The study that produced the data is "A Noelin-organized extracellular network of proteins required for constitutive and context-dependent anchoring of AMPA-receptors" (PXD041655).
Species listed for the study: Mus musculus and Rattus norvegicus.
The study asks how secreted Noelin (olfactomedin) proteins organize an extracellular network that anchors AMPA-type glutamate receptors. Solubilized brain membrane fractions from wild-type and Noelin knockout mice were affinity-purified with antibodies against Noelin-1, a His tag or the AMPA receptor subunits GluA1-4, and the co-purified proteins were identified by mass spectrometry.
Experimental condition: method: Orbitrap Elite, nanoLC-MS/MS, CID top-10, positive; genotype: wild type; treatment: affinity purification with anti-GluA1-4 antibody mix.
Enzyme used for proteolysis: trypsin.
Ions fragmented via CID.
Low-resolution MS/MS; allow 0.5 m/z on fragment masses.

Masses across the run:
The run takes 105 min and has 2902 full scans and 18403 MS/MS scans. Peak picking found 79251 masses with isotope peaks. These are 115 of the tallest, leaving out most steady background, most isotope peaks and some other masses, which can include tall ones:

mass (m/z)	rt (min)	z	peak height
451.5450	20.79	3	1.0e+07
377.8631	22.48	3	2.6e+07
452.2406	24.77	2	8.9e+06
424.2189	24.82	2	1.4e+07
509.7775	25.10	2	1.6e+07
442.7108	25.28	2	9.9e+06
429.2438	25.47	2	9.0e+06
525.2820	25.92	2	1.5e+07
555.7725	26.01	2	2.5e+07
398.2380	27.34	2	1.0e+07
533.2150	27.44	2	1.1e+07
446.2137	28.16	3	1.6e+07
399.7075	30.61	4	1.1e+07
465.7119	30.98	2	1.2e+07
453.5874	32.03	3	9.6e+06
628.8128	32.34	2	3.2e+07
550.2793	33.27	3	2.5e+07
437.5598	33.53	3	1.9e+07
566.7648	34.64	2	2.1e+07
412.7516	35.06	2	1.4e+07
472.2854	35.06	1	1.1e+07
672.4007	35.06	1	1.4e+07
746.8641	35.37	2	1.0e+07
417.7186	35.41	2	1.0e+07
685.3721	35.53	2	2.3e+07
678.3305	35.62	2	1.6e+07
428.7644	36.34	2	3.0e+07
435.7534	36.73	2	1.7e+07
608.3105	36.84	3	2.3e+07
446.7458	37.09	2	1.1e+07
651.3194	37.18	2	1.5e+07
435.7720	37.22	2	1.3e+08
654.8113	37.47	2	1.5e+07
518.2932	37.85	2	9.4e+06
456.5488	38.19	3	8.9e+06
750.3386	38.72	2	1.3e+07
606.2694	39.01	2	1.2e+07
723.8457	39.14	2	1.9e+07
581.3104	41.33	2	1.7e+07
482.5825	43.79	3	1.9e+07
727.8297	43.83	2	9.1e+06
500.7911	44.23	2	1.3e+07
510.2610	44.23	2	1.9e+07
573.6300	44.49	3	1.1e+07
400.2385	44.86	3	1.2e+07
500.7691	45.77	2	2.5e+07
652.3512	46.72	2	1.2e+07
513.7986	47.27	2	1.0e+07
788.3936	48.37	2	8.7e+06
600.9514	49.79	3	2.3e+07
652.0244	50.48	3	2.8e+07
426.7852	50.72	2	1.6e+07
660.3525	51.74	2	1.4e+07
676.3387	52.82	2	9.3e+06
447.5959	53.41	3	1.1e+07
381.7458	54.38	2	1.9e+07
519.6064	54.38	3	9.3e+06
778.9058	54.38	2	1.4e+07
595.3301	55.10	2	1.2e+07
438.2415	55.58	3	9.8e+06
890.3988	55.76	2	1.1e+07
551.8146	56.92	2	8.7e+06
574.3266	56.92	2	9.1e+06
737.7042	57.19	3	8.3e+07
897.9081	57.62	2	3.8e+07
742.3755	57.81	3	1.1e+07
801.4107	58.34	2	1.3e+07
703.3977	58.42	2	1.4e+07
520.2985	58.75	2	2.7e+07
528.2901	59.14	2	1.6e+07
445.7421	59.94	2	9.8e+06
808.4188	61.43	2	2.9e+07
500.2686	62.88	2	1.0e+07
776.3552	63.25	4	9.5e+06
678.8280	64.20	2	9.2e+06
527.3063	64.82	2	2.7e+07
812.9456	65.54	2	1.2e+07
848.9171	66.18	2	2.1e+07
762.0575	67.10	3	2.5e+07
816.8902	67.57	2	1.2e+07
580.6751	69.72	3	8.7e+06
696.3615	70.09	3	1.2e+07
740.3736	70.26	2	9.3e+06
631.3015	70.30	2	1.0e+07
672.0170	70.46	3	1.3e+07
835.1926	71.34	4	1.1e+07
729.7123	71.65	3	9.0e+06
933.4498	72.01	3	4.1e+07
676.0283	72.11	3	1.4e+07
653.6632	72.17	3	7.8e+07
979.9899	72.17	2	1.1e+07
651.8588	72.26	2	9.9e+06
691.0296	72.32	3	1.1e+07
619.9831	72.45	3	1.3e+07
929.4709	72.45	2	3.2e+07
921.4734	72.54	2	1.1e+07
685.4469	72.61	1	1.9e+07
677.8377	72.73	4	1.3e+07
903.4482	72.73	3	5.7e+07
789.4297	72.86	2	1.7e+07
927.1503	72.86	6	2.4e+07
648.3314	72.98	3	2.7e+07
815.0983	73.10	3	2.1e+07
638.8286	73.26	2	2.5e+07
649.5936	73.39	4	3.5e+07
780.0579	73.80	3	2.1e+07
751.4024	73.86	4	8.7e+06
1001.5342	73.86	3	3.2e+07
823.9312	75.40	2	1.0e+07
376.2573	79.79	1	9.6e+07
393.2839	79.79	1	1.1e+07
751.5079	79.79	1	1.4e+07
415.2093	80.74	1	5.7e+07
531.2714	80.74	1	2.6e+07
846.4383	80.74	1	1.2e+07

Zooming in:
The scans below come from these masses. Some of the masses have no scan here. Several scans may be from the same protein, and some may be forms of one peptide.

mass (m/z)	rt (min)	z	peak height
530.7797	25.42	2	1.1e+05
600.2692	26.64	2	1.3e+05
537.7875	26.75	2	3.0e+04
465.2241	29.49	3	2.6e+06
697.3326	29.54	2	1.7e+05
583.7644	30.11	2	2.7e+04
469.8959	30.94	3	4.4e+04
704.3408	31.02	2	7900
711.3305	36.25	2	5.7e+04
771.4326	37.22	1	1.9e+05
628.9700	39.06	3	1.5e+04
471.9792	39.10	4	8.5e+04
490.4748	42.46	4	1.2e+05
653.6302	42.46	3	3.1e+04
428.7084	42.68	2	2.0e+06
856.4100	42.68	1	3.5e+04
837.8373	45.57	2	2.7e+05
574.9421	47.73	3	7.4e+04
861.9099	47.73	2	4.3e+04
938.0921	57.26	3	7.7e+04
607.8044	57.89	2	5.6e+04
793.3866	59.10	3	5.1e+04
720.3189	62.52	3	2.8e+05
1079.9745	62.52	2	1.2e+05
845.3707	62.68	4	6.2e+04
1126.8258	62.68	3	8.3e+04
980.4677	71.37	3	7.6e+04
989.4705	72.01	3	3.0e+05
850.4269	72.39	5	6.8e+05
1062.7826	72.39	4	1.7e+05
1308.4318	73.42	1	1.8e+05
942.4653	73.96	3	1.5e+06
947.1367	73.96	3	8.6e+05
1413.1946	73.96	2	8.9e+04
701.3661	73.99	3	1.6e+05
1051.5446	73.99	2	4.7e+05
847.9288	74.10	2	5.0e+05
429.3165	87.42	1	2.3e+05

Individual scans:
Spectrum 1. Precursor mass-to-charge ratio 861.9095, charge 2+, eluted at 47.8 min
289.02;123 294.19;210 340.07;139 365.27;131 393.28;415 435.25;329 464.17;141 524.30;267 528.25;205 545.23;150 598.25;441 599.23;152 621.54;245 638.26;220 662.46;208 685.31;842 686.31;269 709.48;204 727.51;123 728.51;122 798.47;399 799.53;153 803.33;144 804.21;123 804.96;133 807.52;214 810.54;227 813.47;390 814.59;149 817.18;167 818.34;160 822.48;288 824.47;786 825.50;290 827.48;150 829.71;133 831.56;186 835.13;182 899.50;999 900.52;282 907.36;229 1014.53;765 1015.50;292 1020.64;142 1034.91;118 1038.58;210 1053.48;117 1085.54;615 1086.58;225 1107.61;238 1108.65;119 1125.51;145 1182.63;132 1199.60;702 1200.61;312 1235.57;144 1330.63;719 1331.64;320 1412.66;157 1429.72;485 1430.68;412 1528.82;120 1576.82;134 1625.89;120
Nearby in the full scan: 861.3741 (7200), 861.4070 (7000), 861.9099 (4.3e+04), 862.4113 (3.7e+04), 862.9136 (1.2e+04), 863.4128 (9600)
Assignment: PPVVMNADTLSYC(cam)QK
ID confidence: very strong
Runners-up: -
Source protein: Protein cornichon homolog 3 (Cnih3, Q6ZWS4)
Ion assignments:
ion	m/z
y7	899.50
y5	685.31
b8	824.47
y8	1014.53
y11	1330.63
y10	1199.60
y9	1085.54
y12	1429.72
y4	598.25
b4	393.28
y12 13C	1430.68
y6	798.47
y14++	813.47
y3	435.25
y11 13C	1331.64
y10 13C	1200.61
y8 13C	1015.50
b8 13C	825.50
y7 13C	900.52
y5 13C	686.31
b5	524.30
b11-H2O	1107.61
y9 13C	1086.58
b6	638.26
b10	1038.58
b3	294.19
b7	709.48
y12-NH3	1412.66
y6 13C	799.53
y4 13C	599.23
b11	1125.51
b10-H2O	1020.64
b14	1576.82
a4	365.27
y13	1528.82
y14	1625.89
b11-H2O 13C	1108.65

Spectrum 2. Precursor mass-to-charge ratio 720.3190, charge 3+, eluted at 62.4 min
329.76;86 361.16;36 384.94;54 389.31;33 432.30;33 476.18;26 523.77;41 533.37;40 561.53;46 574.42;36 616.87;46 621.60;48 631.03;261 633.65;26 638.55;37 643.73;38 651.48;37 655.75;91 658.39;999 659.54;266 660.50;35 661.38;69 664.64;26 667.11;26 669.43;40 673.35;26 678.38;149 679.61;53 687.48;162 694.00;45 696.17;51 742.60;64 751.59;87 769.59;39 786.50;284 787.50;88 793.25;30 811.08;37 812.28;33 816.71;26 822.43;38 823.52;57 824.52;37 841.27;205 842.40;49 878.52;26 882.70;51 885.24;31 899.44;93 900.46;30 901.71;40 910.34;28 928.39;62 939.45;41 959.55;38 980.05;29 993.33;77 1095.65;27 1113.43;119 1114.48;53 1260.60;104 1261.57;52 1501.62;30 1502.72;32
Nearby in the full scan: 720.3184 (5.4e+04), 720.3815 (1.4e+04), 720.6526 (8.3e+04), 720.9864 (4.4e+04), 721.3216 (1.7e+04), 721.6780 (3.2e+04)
Assignment: LSDC(cam)SDYSGQFLQPEAWR
ID confidence: very strong
Runners-up: -
Source protein: Voltage-dependent calcium channel gamma-7 subunit (Cacng7, P62956)
Ion assignments:
ion	m/z
y5	658.39
y6	786.50
y5 13C	659.54
b11++	631.03
b7	841.27
b12++	687.48
b6	678.38
b10	1113.43
b11	1260.60
y7	899.44
y6 13C	787.50
b13++	751.59
y5++	329.76
b8	928.39
b10 13C	1114.48
b11 13C	1261.57
y4	561.53
y2	361.16
y3	432.30
b13 13C	1502.72
y7 13C	900.46
b13	1501.62
y16++	980.05
b8-H2O	910.34
b4	476.18

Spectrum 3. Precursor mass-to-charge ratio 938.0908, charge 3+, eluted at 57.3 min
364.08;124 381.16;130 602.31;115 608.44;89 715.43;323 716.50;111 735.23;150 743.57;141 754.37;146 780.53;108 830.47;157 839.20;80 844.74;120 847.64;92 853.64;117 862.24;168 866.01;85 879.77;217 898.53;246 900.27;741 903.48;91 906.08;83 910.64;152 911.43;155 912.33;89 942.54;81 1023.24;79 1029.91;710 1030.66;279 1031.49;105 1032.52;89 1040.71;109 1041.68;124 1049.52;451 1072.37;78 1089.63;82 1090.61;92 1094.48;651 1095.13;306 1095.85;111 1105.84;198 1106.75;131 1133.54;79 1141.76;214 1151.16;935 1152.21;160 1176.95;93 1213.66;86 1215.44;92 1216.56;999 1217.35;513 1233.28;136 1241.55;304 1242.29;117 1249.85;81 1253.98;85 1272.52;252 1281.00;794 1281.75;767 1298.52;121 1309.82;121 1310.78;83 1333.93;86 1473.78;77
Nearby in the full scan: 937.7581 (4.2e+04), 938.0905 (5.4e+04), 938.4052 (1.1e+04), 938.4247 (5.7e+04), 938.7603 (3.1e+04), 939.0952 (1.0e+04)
Assignment: NHEMLEGN(deam)ERYEGYC(cam)VDLAAEIAK
ID confidence: moderate
Runners-up: -
Source protein: Glutamate receptor 2 (Gria2, P23819), if the peptide is right
Ion assignments:
ion	m/z
y21++	1216.56
y20++	1151.16
y22++	1281.00
y23+++	900.27
y18++	1029.91
y19++	1094.48
b17++	1049.52
y7	715.43
b21++	1241.55
y15++	879.77
b19++	1141.76
b18++	1105.84
b14++	862.24
y8	830.47
y9-H2O	911.43
b6	754.37
b3	381.16
b3-NH3	364.08
b22++	1298.52
y12	1309.82
y6	602.31
y7 13C	716.50
b20++	1176.95
y9-H2O 13C	912.33
b23++	1333.93
b22+++	866.01
y12 13C	1310.78
y10	1089.63
b15++	942.54
y10-NH3	1072.37

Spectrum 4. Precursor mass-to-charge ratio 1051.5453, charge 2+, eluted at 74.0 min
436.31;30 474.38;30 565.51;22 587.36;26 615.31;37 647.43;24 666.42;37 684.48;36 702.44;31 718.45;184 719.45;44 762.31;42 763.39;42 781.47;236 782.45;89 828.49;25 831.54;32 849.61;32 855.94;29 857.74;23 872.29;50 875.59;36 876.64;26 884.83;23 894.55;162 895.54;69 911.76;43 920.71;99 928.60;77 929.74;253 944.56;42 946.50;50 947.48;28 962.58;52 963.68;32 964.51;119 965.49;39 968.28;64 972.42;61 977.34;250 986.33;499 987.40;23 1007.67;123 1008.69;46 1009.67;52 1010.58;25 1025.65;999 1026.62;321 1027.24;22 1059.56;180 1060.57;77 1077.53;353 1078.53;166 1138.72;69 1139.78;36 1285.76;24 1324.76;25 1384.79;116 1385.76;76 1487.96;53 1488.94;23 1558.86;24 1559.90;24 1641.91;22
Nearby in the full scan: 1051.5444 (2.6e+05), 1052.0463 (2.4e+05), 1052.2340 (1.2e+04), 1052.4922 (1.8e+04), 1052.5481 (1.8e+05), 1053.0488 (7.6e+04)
Assignment: DSLDLASDFLPPIKETDLL
ID confidence: very strong
Runners-up: -
Source protein: Aquaporin-4 (Aqp4, A0A5F8MQ17)
Ion assignments:
ion	m/z
y9	1025.65
b18++	986.33
b10	1077.53
y9 13C	1026.62
b17++	929.74
y6	718.45
b10-H2O	1059.56
b10 13C	1078.53
y9-H2O	1007.67
b9	964.51
b13	1384.79
b17-H2O++	920.71
y8	928.60
b10-H2O 13C	1060.57
b13 13C	1385.76
y10	1138.72
y13	1487.96
b9-H2O	946.50
y6 13C	719.45
b9 13C	965.49
b6	615.31
b7-H2O	684.48
y10 13C	1139.78
y7	831.54
b7	702.44
b9-H2O 13C	947.48
a6	587.36
y14 13C	1559.90
y11	1285.76
y14	1558.86
y13 13C	1488.94
b15	1641.91

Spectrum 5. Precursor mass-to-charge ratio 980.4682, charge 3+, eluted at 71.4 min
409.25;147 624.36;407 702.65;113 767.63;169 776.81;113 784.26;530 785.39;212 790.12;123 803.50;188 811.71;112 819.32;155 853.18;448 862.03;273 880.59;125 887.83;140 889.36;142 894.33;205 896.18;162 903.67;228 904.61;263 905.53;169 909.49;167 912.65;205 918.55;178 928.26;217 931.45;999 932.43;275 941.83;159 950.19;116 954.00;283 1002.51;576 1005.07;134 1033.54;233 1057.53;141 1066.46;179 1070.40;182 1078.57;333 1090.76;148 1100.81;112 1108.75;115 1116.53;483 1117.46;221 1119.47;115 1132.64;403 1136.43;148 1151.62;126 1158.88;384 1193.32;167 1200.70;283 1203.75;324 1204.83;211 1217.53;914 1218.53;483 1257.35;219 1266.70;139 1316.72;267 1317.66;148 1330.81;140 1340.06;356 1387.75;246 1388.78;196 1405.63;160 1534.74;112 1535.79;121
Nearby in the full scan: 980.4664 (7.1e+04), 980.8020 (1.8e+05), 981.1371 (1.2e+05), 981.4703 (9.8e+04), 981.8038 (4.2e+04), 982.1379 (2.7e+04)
Assignment: LTPHIDNLEVAN(deam)SFAVTNAFC(cam)SQFSR
ID confidence: moderate
Runners-up: -
Source protein: Glutamate receptor 2 (Gria2, P23819), if the peptide is right
Ion assignments:
ion	m/z
y7	931.45
y10	1217.53
y8	1002.51
y6	784.26
y9	1116.53
y10 13C	1218.53
b16-H2O++	853.18
y5	624.36
b10	1132.64
b21++	1158.88
b24++	1340.06
b20++	1078.57
b11	1203.75
y17++	954.00
y7 13C	932.43
b16++	862.03
y11	1316.72
y16++ or b8	904.61
y12 or b13-H2O	1387.75
b9	1033.54
y9 13C	1117.46
b23-H2O++	1257.35
y6 13C	785.39
b11 13C	1204.83
b17++	912.65
b22-H2O++	1193.32
y11 13C	1317.66
y3	409.25
b24-H2O++	1330.81
b19++	1005.07
b14-NH3	1535.79
b14++	776.81
y13	1534.74
y14++	811.71

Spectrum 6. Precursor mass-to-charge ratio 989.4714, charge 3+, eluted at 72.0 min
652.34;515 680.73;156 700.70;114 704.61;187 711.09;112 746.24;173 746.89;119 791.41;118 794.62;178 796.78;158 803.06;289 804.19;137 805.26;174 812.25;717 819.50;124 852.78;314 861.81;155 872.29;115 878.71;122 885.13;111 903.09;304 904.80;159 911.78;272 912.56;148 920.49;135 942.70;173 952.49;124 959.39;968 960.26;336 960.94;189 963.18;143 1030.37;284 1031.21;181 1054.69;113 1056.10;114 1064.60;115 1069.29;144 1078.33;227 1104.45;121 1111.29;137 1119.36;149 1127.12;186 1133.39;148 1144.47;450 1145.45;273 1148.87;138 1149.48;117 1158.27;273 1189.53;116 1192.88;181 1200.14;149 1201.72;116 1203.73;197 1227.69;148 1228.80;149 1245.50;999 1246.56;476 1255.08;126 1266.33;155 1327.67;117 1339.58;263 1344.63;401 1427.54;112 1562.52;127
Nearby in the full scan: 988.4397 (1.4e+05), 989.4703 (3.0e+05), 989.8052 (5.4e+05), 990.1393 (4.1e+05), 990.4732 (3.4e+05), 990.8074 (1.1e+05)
Assignment: LTPHIDNLEVANSFAVTNAFC(cam)SQFS(fo)R
ID confidence: weak
Runners-up: LTPHIDNLEVANSFAVTNAFC(cam)S(fo)QFSR, very weak
Source protein: Glutamate receptor 2 (Gria2, P23819)
Ion assignments for the leading candidate:
ion	m/z
y10	1245.50
y7	959.39
y6	812.25
y5	652.34
y10 13C	1246.56
y9	1144.47
y11	1344.63
y7 13C	960.26
b17-H2O++	903.09
b15-H2O++	803.06
y8	1030.37
b21++	1158.27
b20++	1078.33
y8 13C	1031.21
b7	791.41
b22++	1201.72

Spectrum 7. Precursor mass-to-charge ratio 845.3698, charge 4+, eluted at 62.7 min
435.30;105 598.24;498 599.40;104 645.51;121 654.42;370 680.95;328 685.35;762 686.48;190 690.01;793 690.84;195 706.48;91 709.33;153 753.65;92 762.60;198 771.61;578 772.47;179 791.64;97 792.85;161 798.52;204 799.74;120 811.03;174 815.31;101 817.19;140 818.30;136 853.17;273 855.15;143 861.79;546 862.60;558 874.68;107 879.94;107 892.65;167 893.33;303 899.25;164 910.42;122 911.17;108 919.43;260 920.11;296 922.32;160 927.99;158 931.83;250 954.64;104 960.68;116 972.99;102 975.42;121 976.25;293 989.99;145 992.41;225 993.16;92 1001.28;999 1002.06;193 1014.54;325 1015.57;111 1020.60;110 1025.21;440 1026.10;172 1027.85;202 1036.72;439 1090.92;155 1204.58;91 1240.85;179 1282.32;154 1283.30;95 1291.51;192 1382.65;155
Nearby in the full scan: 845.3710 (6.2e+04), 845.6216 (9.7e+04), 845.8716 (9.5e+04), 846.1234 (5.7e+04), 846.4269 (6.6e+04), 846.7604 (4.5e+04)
Against scan 1, the neutral mass is about 1655.65 Da heavier. Recurring here: scan 1's y3, y4, y5, y6 and y8.
Assignment: YFHC(cam)PADSSELAYDPPVVMNADTLSYC(cam)QK
ID confidence: strong
Runners-up: -
Source protein: Protein cornichon homolog 3 (Cnih3, Q6ZWS4)
Ion assignments:
ion	m/z
y17++	1001.28
b12++	690.01
y5	685.35
b13++	771.61
y15++	861.79
y4	598.24
b18++	1025.21
y18++	1036.72
b11++	654.42
y8	1014.54
y16++	919.43
y6	798.52
b23++	1291.51
y5 13C	686.48
b22++	1240.85
b19++	1090.92
b23-H2O++	1282.32
b17++	975.42
y8 13C	1015.57
y3	435.30
y4 13C	599.40

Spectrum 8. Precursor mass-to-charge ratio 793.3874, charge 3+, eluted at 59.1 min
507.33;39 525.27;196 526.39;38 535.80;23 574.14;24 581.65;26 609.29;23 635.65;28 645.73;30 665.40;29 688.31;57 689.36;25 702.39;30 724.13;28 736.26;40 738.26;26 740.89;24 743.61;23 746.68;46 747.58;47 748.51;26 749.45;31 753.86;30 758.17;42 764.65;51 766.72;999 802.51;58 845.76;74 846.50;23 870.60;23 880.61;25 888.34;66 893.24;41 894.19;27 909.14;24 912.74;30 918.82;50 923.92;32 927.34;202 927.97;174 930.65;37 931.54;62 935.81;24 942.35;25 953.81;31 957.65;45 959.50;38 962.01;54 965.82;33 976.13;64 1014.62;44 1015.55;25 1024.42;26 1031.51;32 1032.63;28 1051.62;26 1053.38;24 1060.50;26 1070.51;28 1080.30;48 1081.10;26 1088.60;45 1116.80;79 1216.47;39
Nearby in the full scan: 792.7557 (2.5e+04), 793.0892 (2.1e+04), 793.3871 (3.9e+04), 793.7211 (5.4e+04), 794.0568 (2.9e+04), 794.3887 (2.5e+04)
Assignment: SPSDISSDVSIQMTQNYPPAIK
ID confidence: strong
Runners-up: -
Source protein: Voltage-dependent calcium channel gamma-7 subunit (Cacng7, P62956)
Ion assignments:
ion	m/z
b17++	927.34
y5	525.27
b9	888.34
y6	688.31
b12	1216.47
y5 13C	526.39
y9	1031.51
y11++	645.73
y6 13C	689.36

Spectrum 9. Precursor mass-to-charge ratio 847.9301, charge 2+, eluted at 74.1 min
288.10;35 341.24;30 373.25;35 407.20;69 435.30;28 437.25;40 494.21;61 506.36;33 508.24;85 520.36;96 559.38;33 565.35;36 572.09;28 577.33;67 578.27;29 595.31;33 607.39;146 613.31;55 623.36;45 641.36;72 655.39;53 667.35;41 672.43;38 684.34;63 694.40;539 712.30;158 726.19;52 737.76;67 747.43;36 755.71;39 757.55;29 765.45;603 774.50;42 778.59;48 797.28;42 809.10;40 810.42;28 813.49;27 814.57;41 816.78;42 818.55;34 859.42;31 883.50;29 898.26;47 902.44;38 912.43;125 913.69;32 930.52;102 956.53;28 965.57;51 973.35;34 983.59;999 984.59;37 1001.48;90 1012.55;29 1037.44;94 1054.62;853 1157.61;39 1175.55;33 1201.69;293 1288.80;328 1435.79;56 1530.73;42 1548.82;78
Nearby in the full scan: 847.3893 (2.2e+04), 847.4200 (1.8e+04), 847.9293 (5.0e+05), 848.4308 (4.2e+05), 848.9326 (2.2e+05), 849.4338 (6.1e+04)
Assignment: YGWSFAFAASSFLLK
ID confidence: very strong
Runners-up: -
Source protein: Voltage-dependent calcium channel gamma-7 subunit (Cacng7, P62956)
Ion assignments:
ion	m/z
y9	983.59
y10	1054.62
y7	765.45
y6	694.40
y12	1288.80
y11	1201.69
b6	712.30
y5	607.39
b8-H2O	912.43
b8	930.52
y4	520.36
b9	1001.48
b14	1548.82
b5	641.36
b3	407.20
a6	684.34
b4	494.21
b13	1435.79
a5	613.31
y9-H2O	965.57
b5-H2O	623.36
b14-H2O	1530.73
b11-H2O	1157.61
a8	902.44
y9 13C	984.59
y7-H2O	747.43
y3	373.25
y8-H2O	818.55
b11	1175.55
b7	859.42

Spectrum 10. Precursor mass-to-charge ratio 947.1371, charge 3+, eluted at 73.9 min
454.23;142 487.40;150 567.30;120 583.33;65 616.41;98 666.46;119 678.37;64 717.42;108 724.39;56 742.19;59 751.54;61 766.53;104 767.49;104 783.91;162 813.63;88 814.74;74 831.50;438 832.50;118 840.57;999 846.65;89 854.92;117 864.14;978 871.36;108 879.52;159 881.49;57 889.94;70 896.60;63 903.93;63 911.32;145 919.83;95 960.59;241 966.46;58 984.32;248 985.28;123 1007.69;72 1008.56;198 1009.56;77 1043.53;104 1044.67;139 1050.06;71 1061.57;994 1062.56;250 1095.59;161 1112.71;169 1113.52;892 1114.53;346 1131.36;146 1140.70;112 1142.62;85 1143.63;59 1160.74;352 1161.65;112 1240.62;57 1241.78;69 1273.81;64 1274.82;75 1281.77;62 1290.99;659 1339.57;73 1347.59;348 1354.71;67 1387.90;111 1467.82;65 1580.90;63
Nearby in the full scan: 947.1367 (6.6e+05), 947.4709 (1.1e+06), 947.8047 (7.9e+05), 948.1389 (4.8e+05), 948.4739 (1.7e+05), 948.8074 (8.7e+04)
Assignment: C(pam)VASEYFLEPEINLVTENTENILK
ID confidence: moderate
Runners-up: -
Source protein: Voltage-dependent calcium channel gamma-7 subunit (Cacng7, P62956), if the peptide is right
Ion assignments:
ion	m/z
b14++	840.57
y9	1061.57
y15++	864.14
b9	1113.52
b22++	1290.99
y7	831.50
y10	1160.74
b23++	1347.59
b9 13C	1114.53
y9 13C	1062.56
y8	960.59
b19++	1112.71
b13++	783.91
b9-H2O	1095.59
y4	487.40
y19-H2O++	1131.36
y7 13C	832.50
y10 13C	1161.65
y12	1387.90
b7	871.36
y6	717.42
y9-H2O	1043.53
y5	616.41
y10-H2O	1142.62
y22-H2O++	1274.82
b11	1339.57
b15++	889.94
y11	1273.81
b22-H2O++	1281.77
b8-H2O	966.46
b6	724.39

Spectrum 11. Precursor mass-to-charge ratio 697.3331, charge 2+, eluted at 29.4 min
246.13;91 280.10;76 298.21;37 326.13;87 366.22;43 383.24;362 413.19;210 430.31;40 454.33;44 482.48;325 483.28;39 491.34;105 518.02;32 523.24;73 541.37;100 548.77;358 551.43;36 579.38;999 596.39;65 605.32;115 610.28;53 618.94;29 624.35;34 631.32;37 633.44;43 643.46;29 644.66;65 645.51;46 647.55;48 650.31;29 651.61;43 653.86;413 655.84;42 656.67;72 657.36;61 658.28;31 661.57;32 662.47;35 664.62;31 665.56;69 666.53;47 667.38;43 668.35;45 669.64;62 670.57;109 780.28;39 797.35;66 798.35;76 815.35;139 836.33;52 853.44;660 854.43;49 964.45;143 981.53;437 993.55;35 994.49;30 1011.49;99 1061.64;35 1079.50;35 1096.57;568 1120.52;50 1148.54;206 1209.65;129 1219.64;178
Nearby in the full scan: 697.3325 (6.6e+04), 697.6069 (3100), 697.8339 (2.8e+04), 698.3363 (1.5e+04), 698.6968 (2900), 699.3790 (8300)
Assignment: SPIDQC(cam)NPVHAR
ID confidence: very strong
Runners-up: -
Source protein: Protein cornichon homolog 3 (Cnih3, Q6ZWS4)
Ion assignments:
ion	m/z
y5	579.38
y7	853.44
y9	1096.57
y8	981.53
y11++	653.86
y3	383.24
y9++	548.77
y4	482.48
b4	413.19
b10	1148.54
b11	1219.64
y8-NH3	964.45
b7	815.35
y10	1209.65
y10++	605.32
y8++	491.34
b5	541.37
b9	1011.49
y2	246.13
b7-NH3	798.35
b5-H2O	523.24
b7-H2O	797.35
y7-NH3	836.33
a10	1120.52
y7 13C	854.43
y3-NH3	366.22
b3	298.21
b9-H2O	993.55
y9-NH3	1079.50

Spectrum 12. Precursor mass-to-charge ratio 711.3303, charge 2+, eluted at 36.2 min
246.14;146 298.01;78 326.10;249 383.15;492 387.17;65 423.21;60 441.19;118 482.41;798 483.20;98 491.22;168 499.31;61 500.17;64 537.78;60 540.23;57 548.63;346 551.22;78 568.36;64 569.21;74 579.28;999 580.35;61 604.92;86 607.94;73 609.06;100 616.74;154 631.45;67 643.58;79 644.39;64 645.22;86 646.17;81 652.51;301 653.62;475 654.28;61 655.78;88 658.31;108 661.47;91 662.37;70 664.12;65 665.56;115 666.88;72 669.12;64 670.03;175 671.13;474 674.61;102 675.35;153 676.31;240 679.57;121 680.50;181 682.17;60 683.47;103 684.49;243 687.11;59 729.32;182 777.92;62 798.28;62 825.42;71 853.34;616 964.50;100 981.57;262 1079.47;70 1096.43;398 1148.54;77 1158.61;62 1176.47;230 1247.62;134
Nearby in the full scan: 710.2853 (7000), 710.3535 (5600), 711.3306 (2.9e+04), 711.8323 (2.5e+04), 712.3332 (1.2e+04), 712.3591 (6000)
Against scan 11, this peptide measures about 27.99 Da heavier. Recurring here: scan 11's y4, y5, y7, y8, y8++, y9, y9++ and y11++. Moved by the same mass: that scan's b3 to 326.10, b4 to 441.19, b5 to 569.21, b10 to 1176.47, b11 to 1247.62.
Assignment: (fo)-SPIDQC(cam)NPVHAR
ID confidence: moderate
Runners-up: S(fo)PIDQC(cam)NPVHAR, very weak
Source protein: Protein cornichon homolog 3 (Cnih3, Q6ZWS4)
Ion assignments for the leading candidate:
ion	m/z
y5	579.28
y4	482.41
y7	853.34
y3	383.15
y11++	653.62
y9	1096.43
y9++	548.63
y8	981.57
b3	326.10
y6-NH3	676.31
b10	1176.47
b6	729.32
y8++	491.22
y6-H2O	675.35
y2	246.14
b11	1247.62
b4	441.19
y8-NH3	964.50
b5-H2O	551.22
a3	298.01
a10	1148.54
b5	569.21
b7-H2O	825.42
y9-NH3	1079.47
b10-H2O	1158.61
y5 13C	580.35
b4-H2O	423.21

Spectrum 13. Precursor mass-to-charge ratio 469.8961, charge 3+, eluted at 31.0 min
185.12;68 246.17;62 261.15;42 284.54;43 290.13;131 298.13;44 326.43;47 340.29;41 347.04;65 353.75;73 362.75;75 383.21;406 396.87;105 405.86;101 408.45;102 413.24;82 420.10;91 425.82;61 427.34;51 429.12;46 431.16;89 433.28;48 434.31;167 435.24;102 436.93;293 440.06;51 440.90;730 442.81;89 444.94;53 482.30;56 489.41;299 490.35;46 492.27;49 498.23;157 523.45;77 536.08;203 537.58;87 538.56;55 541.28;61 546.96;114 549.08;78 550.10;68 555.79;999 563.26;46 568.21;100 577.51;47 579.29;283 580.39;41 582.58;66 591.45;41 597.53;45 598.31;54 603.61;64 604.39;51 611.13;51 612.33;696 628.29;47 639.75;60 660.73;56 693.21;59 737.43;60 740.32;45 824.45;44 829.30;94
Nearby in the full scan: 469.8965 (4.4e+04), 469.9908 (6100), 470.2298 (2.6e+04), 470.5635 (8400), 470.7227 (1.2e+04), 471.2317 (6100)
Compared with scan 11, this peptide measures about 14.01 Da heavier. Recurring here: that scan's b3, b4, b5, y2, y3, y4 and y5. Moved by the same mass, divided by the ion's charge: that scan's b7 to 829.30, y8++ to 498.23, y9++ to 555.79, y10++ to 612.33.
Assignment: SPIDQC(pam)NPVHAR
ID confidence: strong
Runners-up: -
Source protein: Protein cornichon homolog 3 (Cnih3, Q6ZWS4)
Ion assignments:
ion	m/z
y9++	555.79
y11+++	440.90
y10++	612.33
y3	383.21
y5	579.29
y7++	434.31
y8++	498.23
y7+++ or y5++	290.13
y9-H2O++	546.96
b7	829.30
b4	413.24
b2	185.12
y2	246.17
b5	541.28
y4	482.30
b3	298.13
y5 13C	580.39

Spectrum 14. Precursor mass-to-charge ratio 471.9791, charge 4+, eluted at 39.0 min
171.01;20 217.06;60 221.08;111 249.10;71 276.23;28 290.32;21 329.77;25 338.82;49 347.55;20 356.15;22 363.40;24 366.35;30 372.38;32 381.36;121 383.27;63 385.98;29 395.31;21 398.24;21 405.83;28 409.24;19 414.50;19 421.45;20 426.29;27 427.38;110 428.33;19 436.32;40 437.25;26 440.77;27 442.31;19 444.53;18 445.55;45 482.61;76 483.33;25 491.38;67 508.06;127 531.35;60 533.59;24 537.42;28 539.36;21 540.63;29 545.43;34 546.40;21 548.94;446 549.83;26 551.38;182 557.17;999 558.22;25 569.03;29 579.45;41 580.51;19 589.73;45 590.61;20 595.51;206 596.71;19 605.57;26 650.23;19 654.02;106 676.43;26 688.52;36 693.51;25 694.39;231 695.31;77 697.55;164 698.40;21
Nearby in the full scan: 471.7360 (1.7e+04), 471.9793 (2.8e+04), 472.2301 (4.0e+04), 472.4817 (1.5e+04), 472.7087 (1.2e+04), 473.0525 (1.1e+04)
Assignment: TDFKSPIDQC(cam)NPVHAR
ID confidence: very strong
Runners-up: -
Source protein: Protein cornichon homolog 3 (Cnih3, Q6ZWS4)
Ion assignments:
ion	m/z
y14+++	557.17
y9++	548.94
y15+++	595.51
a5 or y14-H2O+++	551.38
y12++	697.55
b9-H2O++ or y13+++	508.06
y7++	427.38
y11++ or b11++	654.02
y3	383.27

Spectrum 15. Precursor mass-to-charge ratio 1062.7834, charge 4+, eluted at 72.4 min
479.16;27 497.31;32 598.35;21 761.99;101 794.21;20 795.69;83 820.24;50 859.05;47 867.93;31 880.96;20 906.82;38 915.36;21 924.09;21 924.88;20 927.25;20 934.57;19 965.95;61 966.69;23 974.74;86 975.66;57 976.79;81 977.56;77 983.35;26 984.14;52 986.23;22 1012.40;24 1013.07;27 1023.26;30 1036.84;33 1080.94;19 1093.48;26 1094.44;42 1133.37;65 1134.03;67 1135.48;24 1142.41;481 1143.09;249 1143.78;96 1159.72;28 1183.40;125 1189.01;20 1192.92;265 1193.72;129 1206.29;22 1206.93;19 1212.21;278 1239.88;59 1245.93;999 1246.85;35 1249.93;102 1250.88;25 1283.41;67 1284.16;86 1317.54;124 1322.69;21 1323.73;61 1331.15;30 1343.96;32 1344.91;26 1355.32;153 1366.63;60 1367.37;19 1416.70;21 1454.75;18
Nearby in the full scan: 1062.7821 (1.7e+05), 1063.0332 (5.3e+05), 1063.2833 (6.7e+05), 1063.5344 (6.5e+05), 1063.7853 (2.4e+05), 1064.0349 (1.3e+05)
Assignment: SVNTITSFC(cam)GTLHVSFITPSFPTDGTHPFVIQMRPDLK
ID confidence: strong
Runners-up: -
Source protein: Glutamate receptor 2 (Gria2, P23819)
Ion assignments:
ion	m/z
y20++	1142.41
y21++	1192.92
y20+++	761.99
y21+++	795.69
y17++	976.79
b5-H2O	497.31
y19++	1093.48
b6-H2O	598.35
y23++	1322.69

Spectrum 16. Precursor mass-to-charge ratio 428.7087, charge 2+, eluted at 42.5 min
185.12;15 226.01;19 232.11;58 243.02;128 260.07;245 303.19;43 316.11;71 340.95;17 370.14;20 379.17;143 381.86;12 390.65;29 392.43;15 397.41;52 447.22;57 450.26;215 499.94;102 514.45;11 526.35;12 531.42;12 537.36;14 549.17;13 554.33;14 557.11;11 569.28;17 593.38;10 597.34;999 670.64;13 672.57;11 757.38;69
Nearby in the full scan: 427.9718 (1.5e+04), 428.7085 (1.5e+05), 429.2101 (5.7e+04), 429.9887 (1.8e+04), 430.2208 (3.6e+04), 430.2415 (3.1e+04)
Assignment: VC(cam)FFAGR
ID confidence: very strong
Runners-up: -
Source protein: Voltage-dependent calcium channel gamma-7 subunit (Cacng7, P62956)
Ion assignments:
ion	m/z
y5	597.34
b2	260.07
y4	450.26
a3	379.17
b2-NH3	243.02
y6	757.38
y3	303.19

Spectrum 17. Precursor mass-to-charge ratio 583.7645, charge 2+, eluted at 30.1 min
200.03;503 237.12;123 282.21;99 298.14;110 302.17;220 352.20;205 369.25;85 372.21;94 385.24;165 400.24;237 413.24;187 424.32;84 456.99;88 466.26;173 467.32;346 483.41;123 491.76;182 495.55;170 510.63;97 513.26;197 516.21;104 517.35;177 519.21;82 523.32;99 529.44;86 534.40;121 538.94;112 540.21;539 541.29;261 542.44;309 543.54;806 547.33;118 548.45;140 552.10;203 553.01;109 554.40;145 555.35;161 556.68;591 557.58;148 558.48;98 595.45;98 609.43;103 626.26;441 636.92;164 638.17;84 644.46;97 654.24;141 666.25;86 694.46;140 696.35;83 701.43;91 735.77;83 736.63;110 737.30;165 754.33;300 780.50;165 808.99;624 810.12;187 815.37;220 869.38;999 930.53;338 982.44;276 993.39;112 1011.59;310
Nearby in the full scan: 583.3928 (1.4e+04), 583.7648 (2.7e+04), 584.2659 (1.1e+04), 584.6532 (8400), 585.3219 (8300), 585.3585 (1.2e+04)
Against scan 11, this peptide measures about 227.14 Da lighter. The peaks in common include scan 11's b3, b4, b7 and b9. Moved by the same mass: scan 11's y5 to 352.20 (y3 here), y7 to 626.26 (y5 here), y8 to 754.33 (y6 here), y9 to 869.38 (y7 here), y10 to 982.44 (y8 here).
Assignment: SPIDQC(cam)NPVH
ID confidence: very strong
Runners-up: -
Source protein: Protein cornichon homolog 3 (Cnih3, Q6ZWS4)
Ion assignments:
ion	m/z
y7	869.38
y9++	540.21
y5	626.26
b9	1011.59
y6	754.33
y8	982.44
b7	815.37
y3	352.20
b4	413.24
y8++	491.76
y4	466.26
y6-NH3	737.30
a4	385.24
y2-H2O	237.12
b9-H2O	993.39
b3	298.14
b5-H2O	523.32
b6	701.43

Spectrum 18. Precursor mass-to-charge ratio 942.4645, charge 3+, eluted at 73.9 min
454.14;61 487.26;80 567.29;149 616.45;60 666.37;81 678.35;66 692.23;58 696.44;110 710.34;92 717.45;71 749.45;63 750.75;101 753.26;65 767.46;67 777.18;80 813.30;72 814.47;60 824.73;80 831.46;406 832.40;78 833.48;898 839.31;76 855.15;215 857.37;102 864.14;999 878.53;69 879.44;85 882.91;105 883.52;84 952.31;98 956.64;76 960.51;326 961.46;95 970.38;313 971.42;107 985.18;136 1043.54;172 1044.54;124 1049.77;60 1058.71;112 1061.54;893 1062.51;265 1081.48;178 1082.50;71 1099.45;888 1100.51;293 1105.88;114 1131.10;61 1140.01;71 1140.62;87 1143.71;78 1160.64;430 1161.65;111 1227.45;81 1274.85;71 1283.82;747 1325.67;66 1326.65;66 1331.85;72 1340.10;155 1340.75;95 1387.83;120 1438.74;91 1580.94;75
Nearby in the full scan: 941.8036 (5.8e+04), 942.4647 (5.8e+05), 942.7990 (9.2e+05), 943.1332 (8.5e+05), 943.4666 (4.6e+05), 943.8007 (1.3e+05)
Assignment: C(cam)VASEYFLEPEINLVTENTENILK
ID confidence: very strong
Runners-up: -
Source protein: Voltage-dependent calcium channel gamma-7 subunit (Cacng7, P62956)
Ion assignments:
ion	m/z
y15++	864.14
b14++	833.48
y9	1061.54
b9	1099.45
y22++ or b22++	1283.82
y10	1160.64
y7	831.46
y8	960.51
b8	970.38
b9 13C	1100.51
y9 13C	1062.51
y15-H2O++	855.15
b9-H2O	1081.48
y9-H2O	1043.54
b23++	1340.10
y17++	985.18
y12	1387.83
b19++	1105.88
y18++	1058.71
y10 13C	1161.65
b8 13C	971.42
b15++	882.91
b7	857.37
y13++	750.75
y8 13C	961.46
b6	710.34
b12	1438.74
b21++	1227.45
y4	487.26
b13++	777.18
y7 13C	832.40
b7-H2O	839.31
b9-H2O 13C	1082.50
y6	717.45
y19++	1140.01
b11	1325.67
b11 13C	1326.65
y19-H2O++	1131.10
y5	616.45
b6-H2O	692.23

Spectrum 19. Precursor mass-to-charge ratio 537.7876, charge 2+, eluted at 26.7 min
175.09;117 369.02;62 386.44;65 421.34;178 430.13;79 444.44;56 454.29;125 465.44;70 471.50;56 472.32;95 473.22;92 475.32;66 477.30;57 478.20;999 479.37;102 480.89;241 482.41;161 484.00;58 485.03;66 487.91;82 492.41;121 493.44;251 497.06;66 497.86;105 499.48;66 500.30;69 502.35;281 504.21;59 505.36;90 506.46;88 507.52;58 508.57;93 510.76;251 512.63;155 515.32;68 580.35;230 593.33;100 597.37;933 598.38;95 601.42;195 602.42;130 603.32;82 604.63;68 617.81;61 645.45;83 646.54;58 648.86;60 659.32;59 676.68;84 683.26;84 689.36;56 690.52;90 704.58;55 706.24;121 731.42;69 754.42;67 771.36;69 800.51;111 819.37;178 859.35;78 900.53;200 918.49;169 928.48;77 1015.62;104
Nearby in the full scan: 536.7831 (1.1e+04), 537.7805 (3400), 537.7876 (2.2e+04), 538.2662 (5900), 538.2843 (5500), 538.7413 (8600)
Assignment: RVILDC(pam)ER
ID confidence: strong
Runners-up: -
Source protein: Glutamate receptor 2 (Gria2, P23819)
Ion assignments:
ion	m/z
y3	478.20
b5	597.37
b5-NH3	580.35
b7	900.53
y6	819.37
y7	918.49
b4	482.41
y5	706.24
y1	175.09
y3 13C	479.37
y4	593.33
b5 13C	598.38
b4-NH3	465.44
b6	771.36
b6-NH3	754.42
y5-NH3	689.36

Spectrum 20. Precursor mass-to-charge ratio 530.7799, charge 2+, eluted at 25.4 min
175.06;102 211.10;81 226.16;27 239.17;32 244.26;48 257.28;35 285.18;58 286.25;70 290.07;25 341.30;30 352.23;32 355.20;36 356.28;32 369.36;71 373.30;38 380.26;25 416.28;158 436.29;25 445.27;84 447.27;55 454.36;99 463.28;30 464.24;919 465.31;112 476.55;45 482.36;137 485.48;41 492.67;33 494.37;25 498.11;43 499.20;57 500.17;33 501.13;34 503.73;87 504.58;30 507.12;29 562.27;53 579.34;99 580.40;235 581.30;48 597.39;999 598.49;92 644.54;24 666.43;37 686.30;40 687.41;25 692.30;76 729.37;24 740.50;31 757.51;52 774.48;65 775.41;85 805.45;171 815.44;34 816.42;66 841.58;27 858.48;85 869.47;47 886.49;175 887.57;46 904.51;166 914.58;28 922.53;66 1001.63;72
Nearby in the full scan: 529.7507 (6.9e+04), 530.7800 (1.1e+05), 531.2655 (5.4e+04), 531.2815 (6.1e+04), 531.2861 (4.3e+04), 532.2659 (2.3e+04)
Relative to scan 19, this peptide measures about 14.02 Da lighter. Shared peaks include that scan's b4, b5 and y1. Shifted by that mass: scan 19's b6 to 757.51, b7 to 886.49, y3 to 464.24, y4 to 579.34, y5 to 692.30.
Assignment: RVILDC(cam)ER
ID confidence: very strong
Runners-up: -
Source protein: Glutamate receptor 2 (Gria2, P23819)
Ion assignments:
ion	m/z
b5	597.39
y3	464.24
b5-NH3	580.40
b7	886.49
y6	805.45
y7	904.51
b4	482.36
y3 13C	465.31
y1	175.06
y4	579.34
a4	454.36
b5 13C	598.49
a7	858.48
y5	692.30
b3	369.36
y2-H2O	286.25
y3-NH3	447.27
y4-NH3	562.27
b6	757.51
b5-NH3 13C	581.30
b7-NH3	869.47
b7 13C	887.57
b2-NH3	239.17
b3-NH3	352.23
b6-NH3	740.50
a3	341.30

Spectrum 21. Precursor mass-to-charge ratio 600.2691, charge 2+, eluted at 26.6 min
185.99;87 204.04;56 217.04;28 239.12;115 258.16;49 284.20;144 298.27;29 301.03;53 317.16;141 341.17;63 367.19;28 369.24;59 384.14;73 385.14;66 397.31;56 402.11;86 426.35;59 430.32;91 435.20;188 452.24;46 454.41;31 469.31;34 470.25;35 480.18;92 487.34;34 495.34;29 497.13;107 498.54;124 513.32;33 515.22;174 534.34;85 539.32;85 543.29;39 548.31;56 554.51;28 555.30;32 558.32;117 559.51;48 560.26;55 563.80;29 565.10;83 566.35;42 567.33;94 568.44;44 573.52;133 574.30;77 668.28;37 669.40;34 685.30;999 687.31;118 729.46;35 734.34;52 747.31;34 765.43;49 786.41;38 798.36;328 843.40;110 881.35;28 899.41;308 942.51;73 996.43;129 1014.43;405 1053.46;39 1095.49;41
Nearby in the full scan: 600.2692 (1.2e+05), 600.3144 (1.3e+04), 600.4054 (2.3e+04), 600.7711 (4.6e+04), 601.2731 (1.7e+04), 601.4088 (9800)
Against scan 1, the neutral mass is about 523.28 Da lighter. The peaks in common include that scan's y3, y5, y6, y7 and y8. Shifted by that mass: that scan's b7 to 185.99 (b2 here), b8 to 301.03 (b3 here), b10 to 515.22 (b5 here), b14 to 1053.46 (b9 here).
Assignment: NADTLSYC(cam)QK
ID confidence: very strong
Runners-up: -
Source protein: Protein cornichon homolog 3 (Cnih3, Q6ZWS4)
Ion assignments:
ion	m/z
y5	685.30
y8	1014.43
y6	798.36
y7	899.41
y3	435.20
b5	515.22
b3-NH3	284.20
y8-H2O	996.43
b5-H2O	497.13
b2	185.99
b4	402.11
y9-H2O++	534.34
b4-H2O	384.14
b3	301.03
b7	765.43
y2-NH3	258.16
b9	1053.46
y9++	543.29
y5-NH3	668.28
b7-H2O	747.31
y7-H2O	881.35

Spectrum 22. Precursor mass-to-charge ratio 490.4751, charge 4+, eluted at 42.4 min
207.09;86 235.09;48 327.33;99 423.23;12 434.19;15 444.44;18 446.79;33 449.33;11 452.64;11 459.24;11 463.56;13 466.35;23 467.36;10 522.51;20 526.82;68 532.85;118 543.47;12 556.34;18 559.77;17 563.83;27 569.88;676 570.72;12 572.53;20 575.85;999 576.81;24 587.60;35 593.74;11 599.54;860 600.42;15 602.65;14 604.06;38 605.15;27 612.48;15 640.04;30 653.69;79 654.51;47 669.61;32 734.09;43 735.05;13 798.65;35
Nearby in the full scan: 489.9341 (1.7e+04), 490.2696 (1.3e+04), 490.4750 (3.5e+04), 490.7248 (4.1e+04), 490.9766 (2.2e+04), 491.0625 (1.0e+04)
Assignment: YAEEEMYRPHPAFYR
ID confidence: very strong
Runners-up: -
Source protein: Voltage-dependent calcium channel gamma-7 subunit (Cacng7, P62956)
Ion assignments:
ion	m/z
y13+++	575.85
y14+++	599.54
y13-H2O+++	569.88
y12+++	532.85
y5++	327.33
a2	207.09
b2	235.09
y11++	734.09
y9++	604.06
y12++	798.65
y10+++	446.79
y10++	669.61

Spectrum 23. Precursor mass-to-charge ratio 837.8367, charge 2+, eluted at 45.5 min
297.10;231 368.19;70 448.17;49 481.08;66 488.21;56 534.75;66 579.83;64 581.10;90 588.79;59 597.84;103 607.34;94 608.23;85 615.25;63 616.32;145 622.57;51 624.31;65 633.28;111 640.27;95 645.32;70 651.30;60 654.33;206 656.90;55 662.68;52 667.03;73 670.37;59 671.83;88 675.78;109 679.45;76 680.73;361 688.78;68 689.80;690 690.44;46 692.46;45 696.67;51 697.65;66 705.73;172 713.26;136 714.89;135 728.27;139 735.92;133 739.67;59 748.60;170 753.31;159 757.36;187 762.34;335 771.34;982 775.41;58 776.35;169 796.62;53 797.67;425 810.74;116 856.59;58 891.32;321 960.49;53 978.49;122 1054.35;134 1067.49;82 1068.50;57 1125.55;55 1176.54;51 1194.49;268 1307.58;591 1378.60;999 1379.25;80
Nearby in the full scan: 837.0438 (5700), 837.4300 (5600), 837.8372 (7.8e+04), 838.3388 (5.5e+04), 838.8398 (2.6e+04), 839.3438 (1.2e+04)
Against scan 7, the neutral mass is about 1703.79 Da lighter. The peaks in common include that scan's b11++, b12++ and b13++.
Assignment: YFHC(cam)PADSSELAYD
ID confidence: very strong
Runners-up: -
Source protein: Protein cornichon homolog 3 (Cnih3, Q6ZWS4)
Ion assignments:
ion	m/z
b12	1378.60
b13++	771.34
b12++	689.80
b11	1307.58
b7	891.32
b10	1194.49
y2	297.10
b11++	654.33
b6	776.35
b8	978.49
b10++	597.84
b4	608.23
y10	1067.49
y6-H2O	679.45
y3	368.19
y10 13C	1068.50
b8-H2O	960.49
b10-H2O	1176.54
b3	448.17

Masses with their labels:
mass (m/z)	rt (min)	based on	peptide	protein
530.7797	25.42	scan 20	RVILDC(cam)ER	Gria2
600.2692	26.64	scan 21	NADTLSYC(cam)QK	Cnih3
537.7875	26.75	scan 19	RVILDC(pam)ER	Gria2
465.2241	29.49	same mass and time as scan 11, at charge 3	SPIDQC(cam)NPVHAR	Cnih3
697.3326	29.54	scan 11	SPIDQC(cam)NPVHAR	Cnih3
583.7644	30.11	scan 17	SPIDQC(cam)NPVH	Cnih3
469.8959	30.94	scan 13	SPIDQC(pam)NPVHAR	Cnih3
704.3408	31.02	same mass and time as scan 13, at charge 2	SPIDQC(pam)NPVHAR	Cnih3
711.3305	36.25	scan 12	(fo)-SPIDQC(cam)NPVHAR (site uncertain)	Cnih3
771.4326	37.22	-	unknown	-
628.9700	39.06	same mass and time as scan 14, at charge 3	TDFKSPIDQC(cam)NPVHAR	Cnih3
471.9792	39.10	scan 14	TDFKSPIDQC(cam)NPVHAR	Cnih3
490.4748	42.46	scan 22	YAEEEMYRPHPAFYR	Cacng7
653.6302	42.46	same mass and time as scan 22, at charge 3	YAEEEMYRPHPAFYR	Cacng7
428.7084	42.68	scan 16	VC(cam)FFAGR	Cacng7
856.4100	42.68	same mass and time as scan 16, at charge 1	VC(cam)FFAGR	Cacng7
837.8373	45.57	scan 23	YFHC(cam)PADSSELAYD	Cnih3
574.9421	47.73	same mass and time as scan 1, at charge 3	PPVVMNADTLSYC(cam)QK	Cnih3
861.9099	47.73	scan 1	PPVVMNADTLSYC(cam)QK	Cnih3
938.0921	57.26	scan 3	NHEMLEGN(deam)ERYEGYC(cam)VDLAAEIAK (uncertain)	Gria2, if the peptide is right
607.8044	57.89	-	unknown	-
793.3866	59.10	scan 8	SPSDISSDVSIQMTQNYPPAIK	Cacng7
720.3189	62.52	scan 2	LSDC(cam)SDYSGQFLQPEAWR	Cacng7
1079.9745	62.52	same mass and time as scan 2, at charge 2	LSDC(cam)SDYSGQFLQPEAWR	Cacng7
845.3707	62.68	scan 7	YFHC(cam)PADSSELAYDPPVVMNADTLSYC(cam)QK	Cnih3
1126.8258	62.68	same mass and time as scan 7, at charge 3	YFHC(cam)PADSSELAYDPPVVMNADTLSYC(cam)QK	Cnih3
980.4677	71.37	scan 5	LTPHIDNLEVAN(deam)SFAVTNAFC(cam)SQFSR (uncertain)	Gria2, if the peptide is right
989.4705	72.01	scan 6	LTPHIDNLEVANSFAVTNAFC(cam)SQFS(fo)R (site uncertain)	Gria2
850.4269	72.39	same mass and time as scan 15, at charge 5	SVNTITSFC(cam)GTLHVSFITPSFPTDGTHPFVIQMRPDLK	Gria2
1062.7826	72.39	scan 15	SVNTITSFC(cam)GTLHVSFITPSFPTDGTHPFVIQMRPDLK	Gria2
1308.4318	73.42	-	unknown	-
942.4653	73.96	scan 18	C(cam)VASEYFLEPEINLVTENTENILK	Cacng7
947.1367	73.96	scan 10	C(pam)VASEYFLEPEINLVTENTENILK (uncertain)	Cacng7, if the peptide is right
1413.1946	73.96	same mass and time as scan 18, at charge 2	C(cam)VASEYFLEPEINLVTENTENILK	Cacng7
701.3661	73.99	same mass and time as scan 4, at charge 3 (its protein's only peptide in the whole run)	DSLDLASDFLPPIKETDLL	Aqp4 (rests on one peptide)
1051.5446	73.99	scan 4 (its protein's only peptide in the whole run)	DSLDLASDFLPPIKETDLL	Aqp4 (rests on one peptide)
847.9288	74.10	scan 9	YGWSFAFAASSFLLK	Cacng7
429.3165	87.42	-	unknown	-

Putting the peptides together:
- Scans 1, 7, 11, 12, 13, 14, 17, 21 and 23: 7 peptides of Protein cornichon homolog 3 (Cnih3, Q6ZWS4). These scans cover residues 36-51 and 105-133 of its 160 residues.
- Scans 2, 8, 9, 16, 18 and 22: 6 peptides of Voltage-dependent calcium channel gamma-7 subunit (Cacng7, P62956). These scans cover residues 61-67, 72-95, 175-189, 204-218, 221-238 and 242-263 of its 275 residues. Scan 10 may belong here too.
- Scans 6, 15, 19 and 20: 3 peptides of Glutamate receptor 2 (Gria2, P23819). These scans cover residues 58-83, 96-133 and 206-213 of its 883 residues. Scans 3 and 5 may belong here too.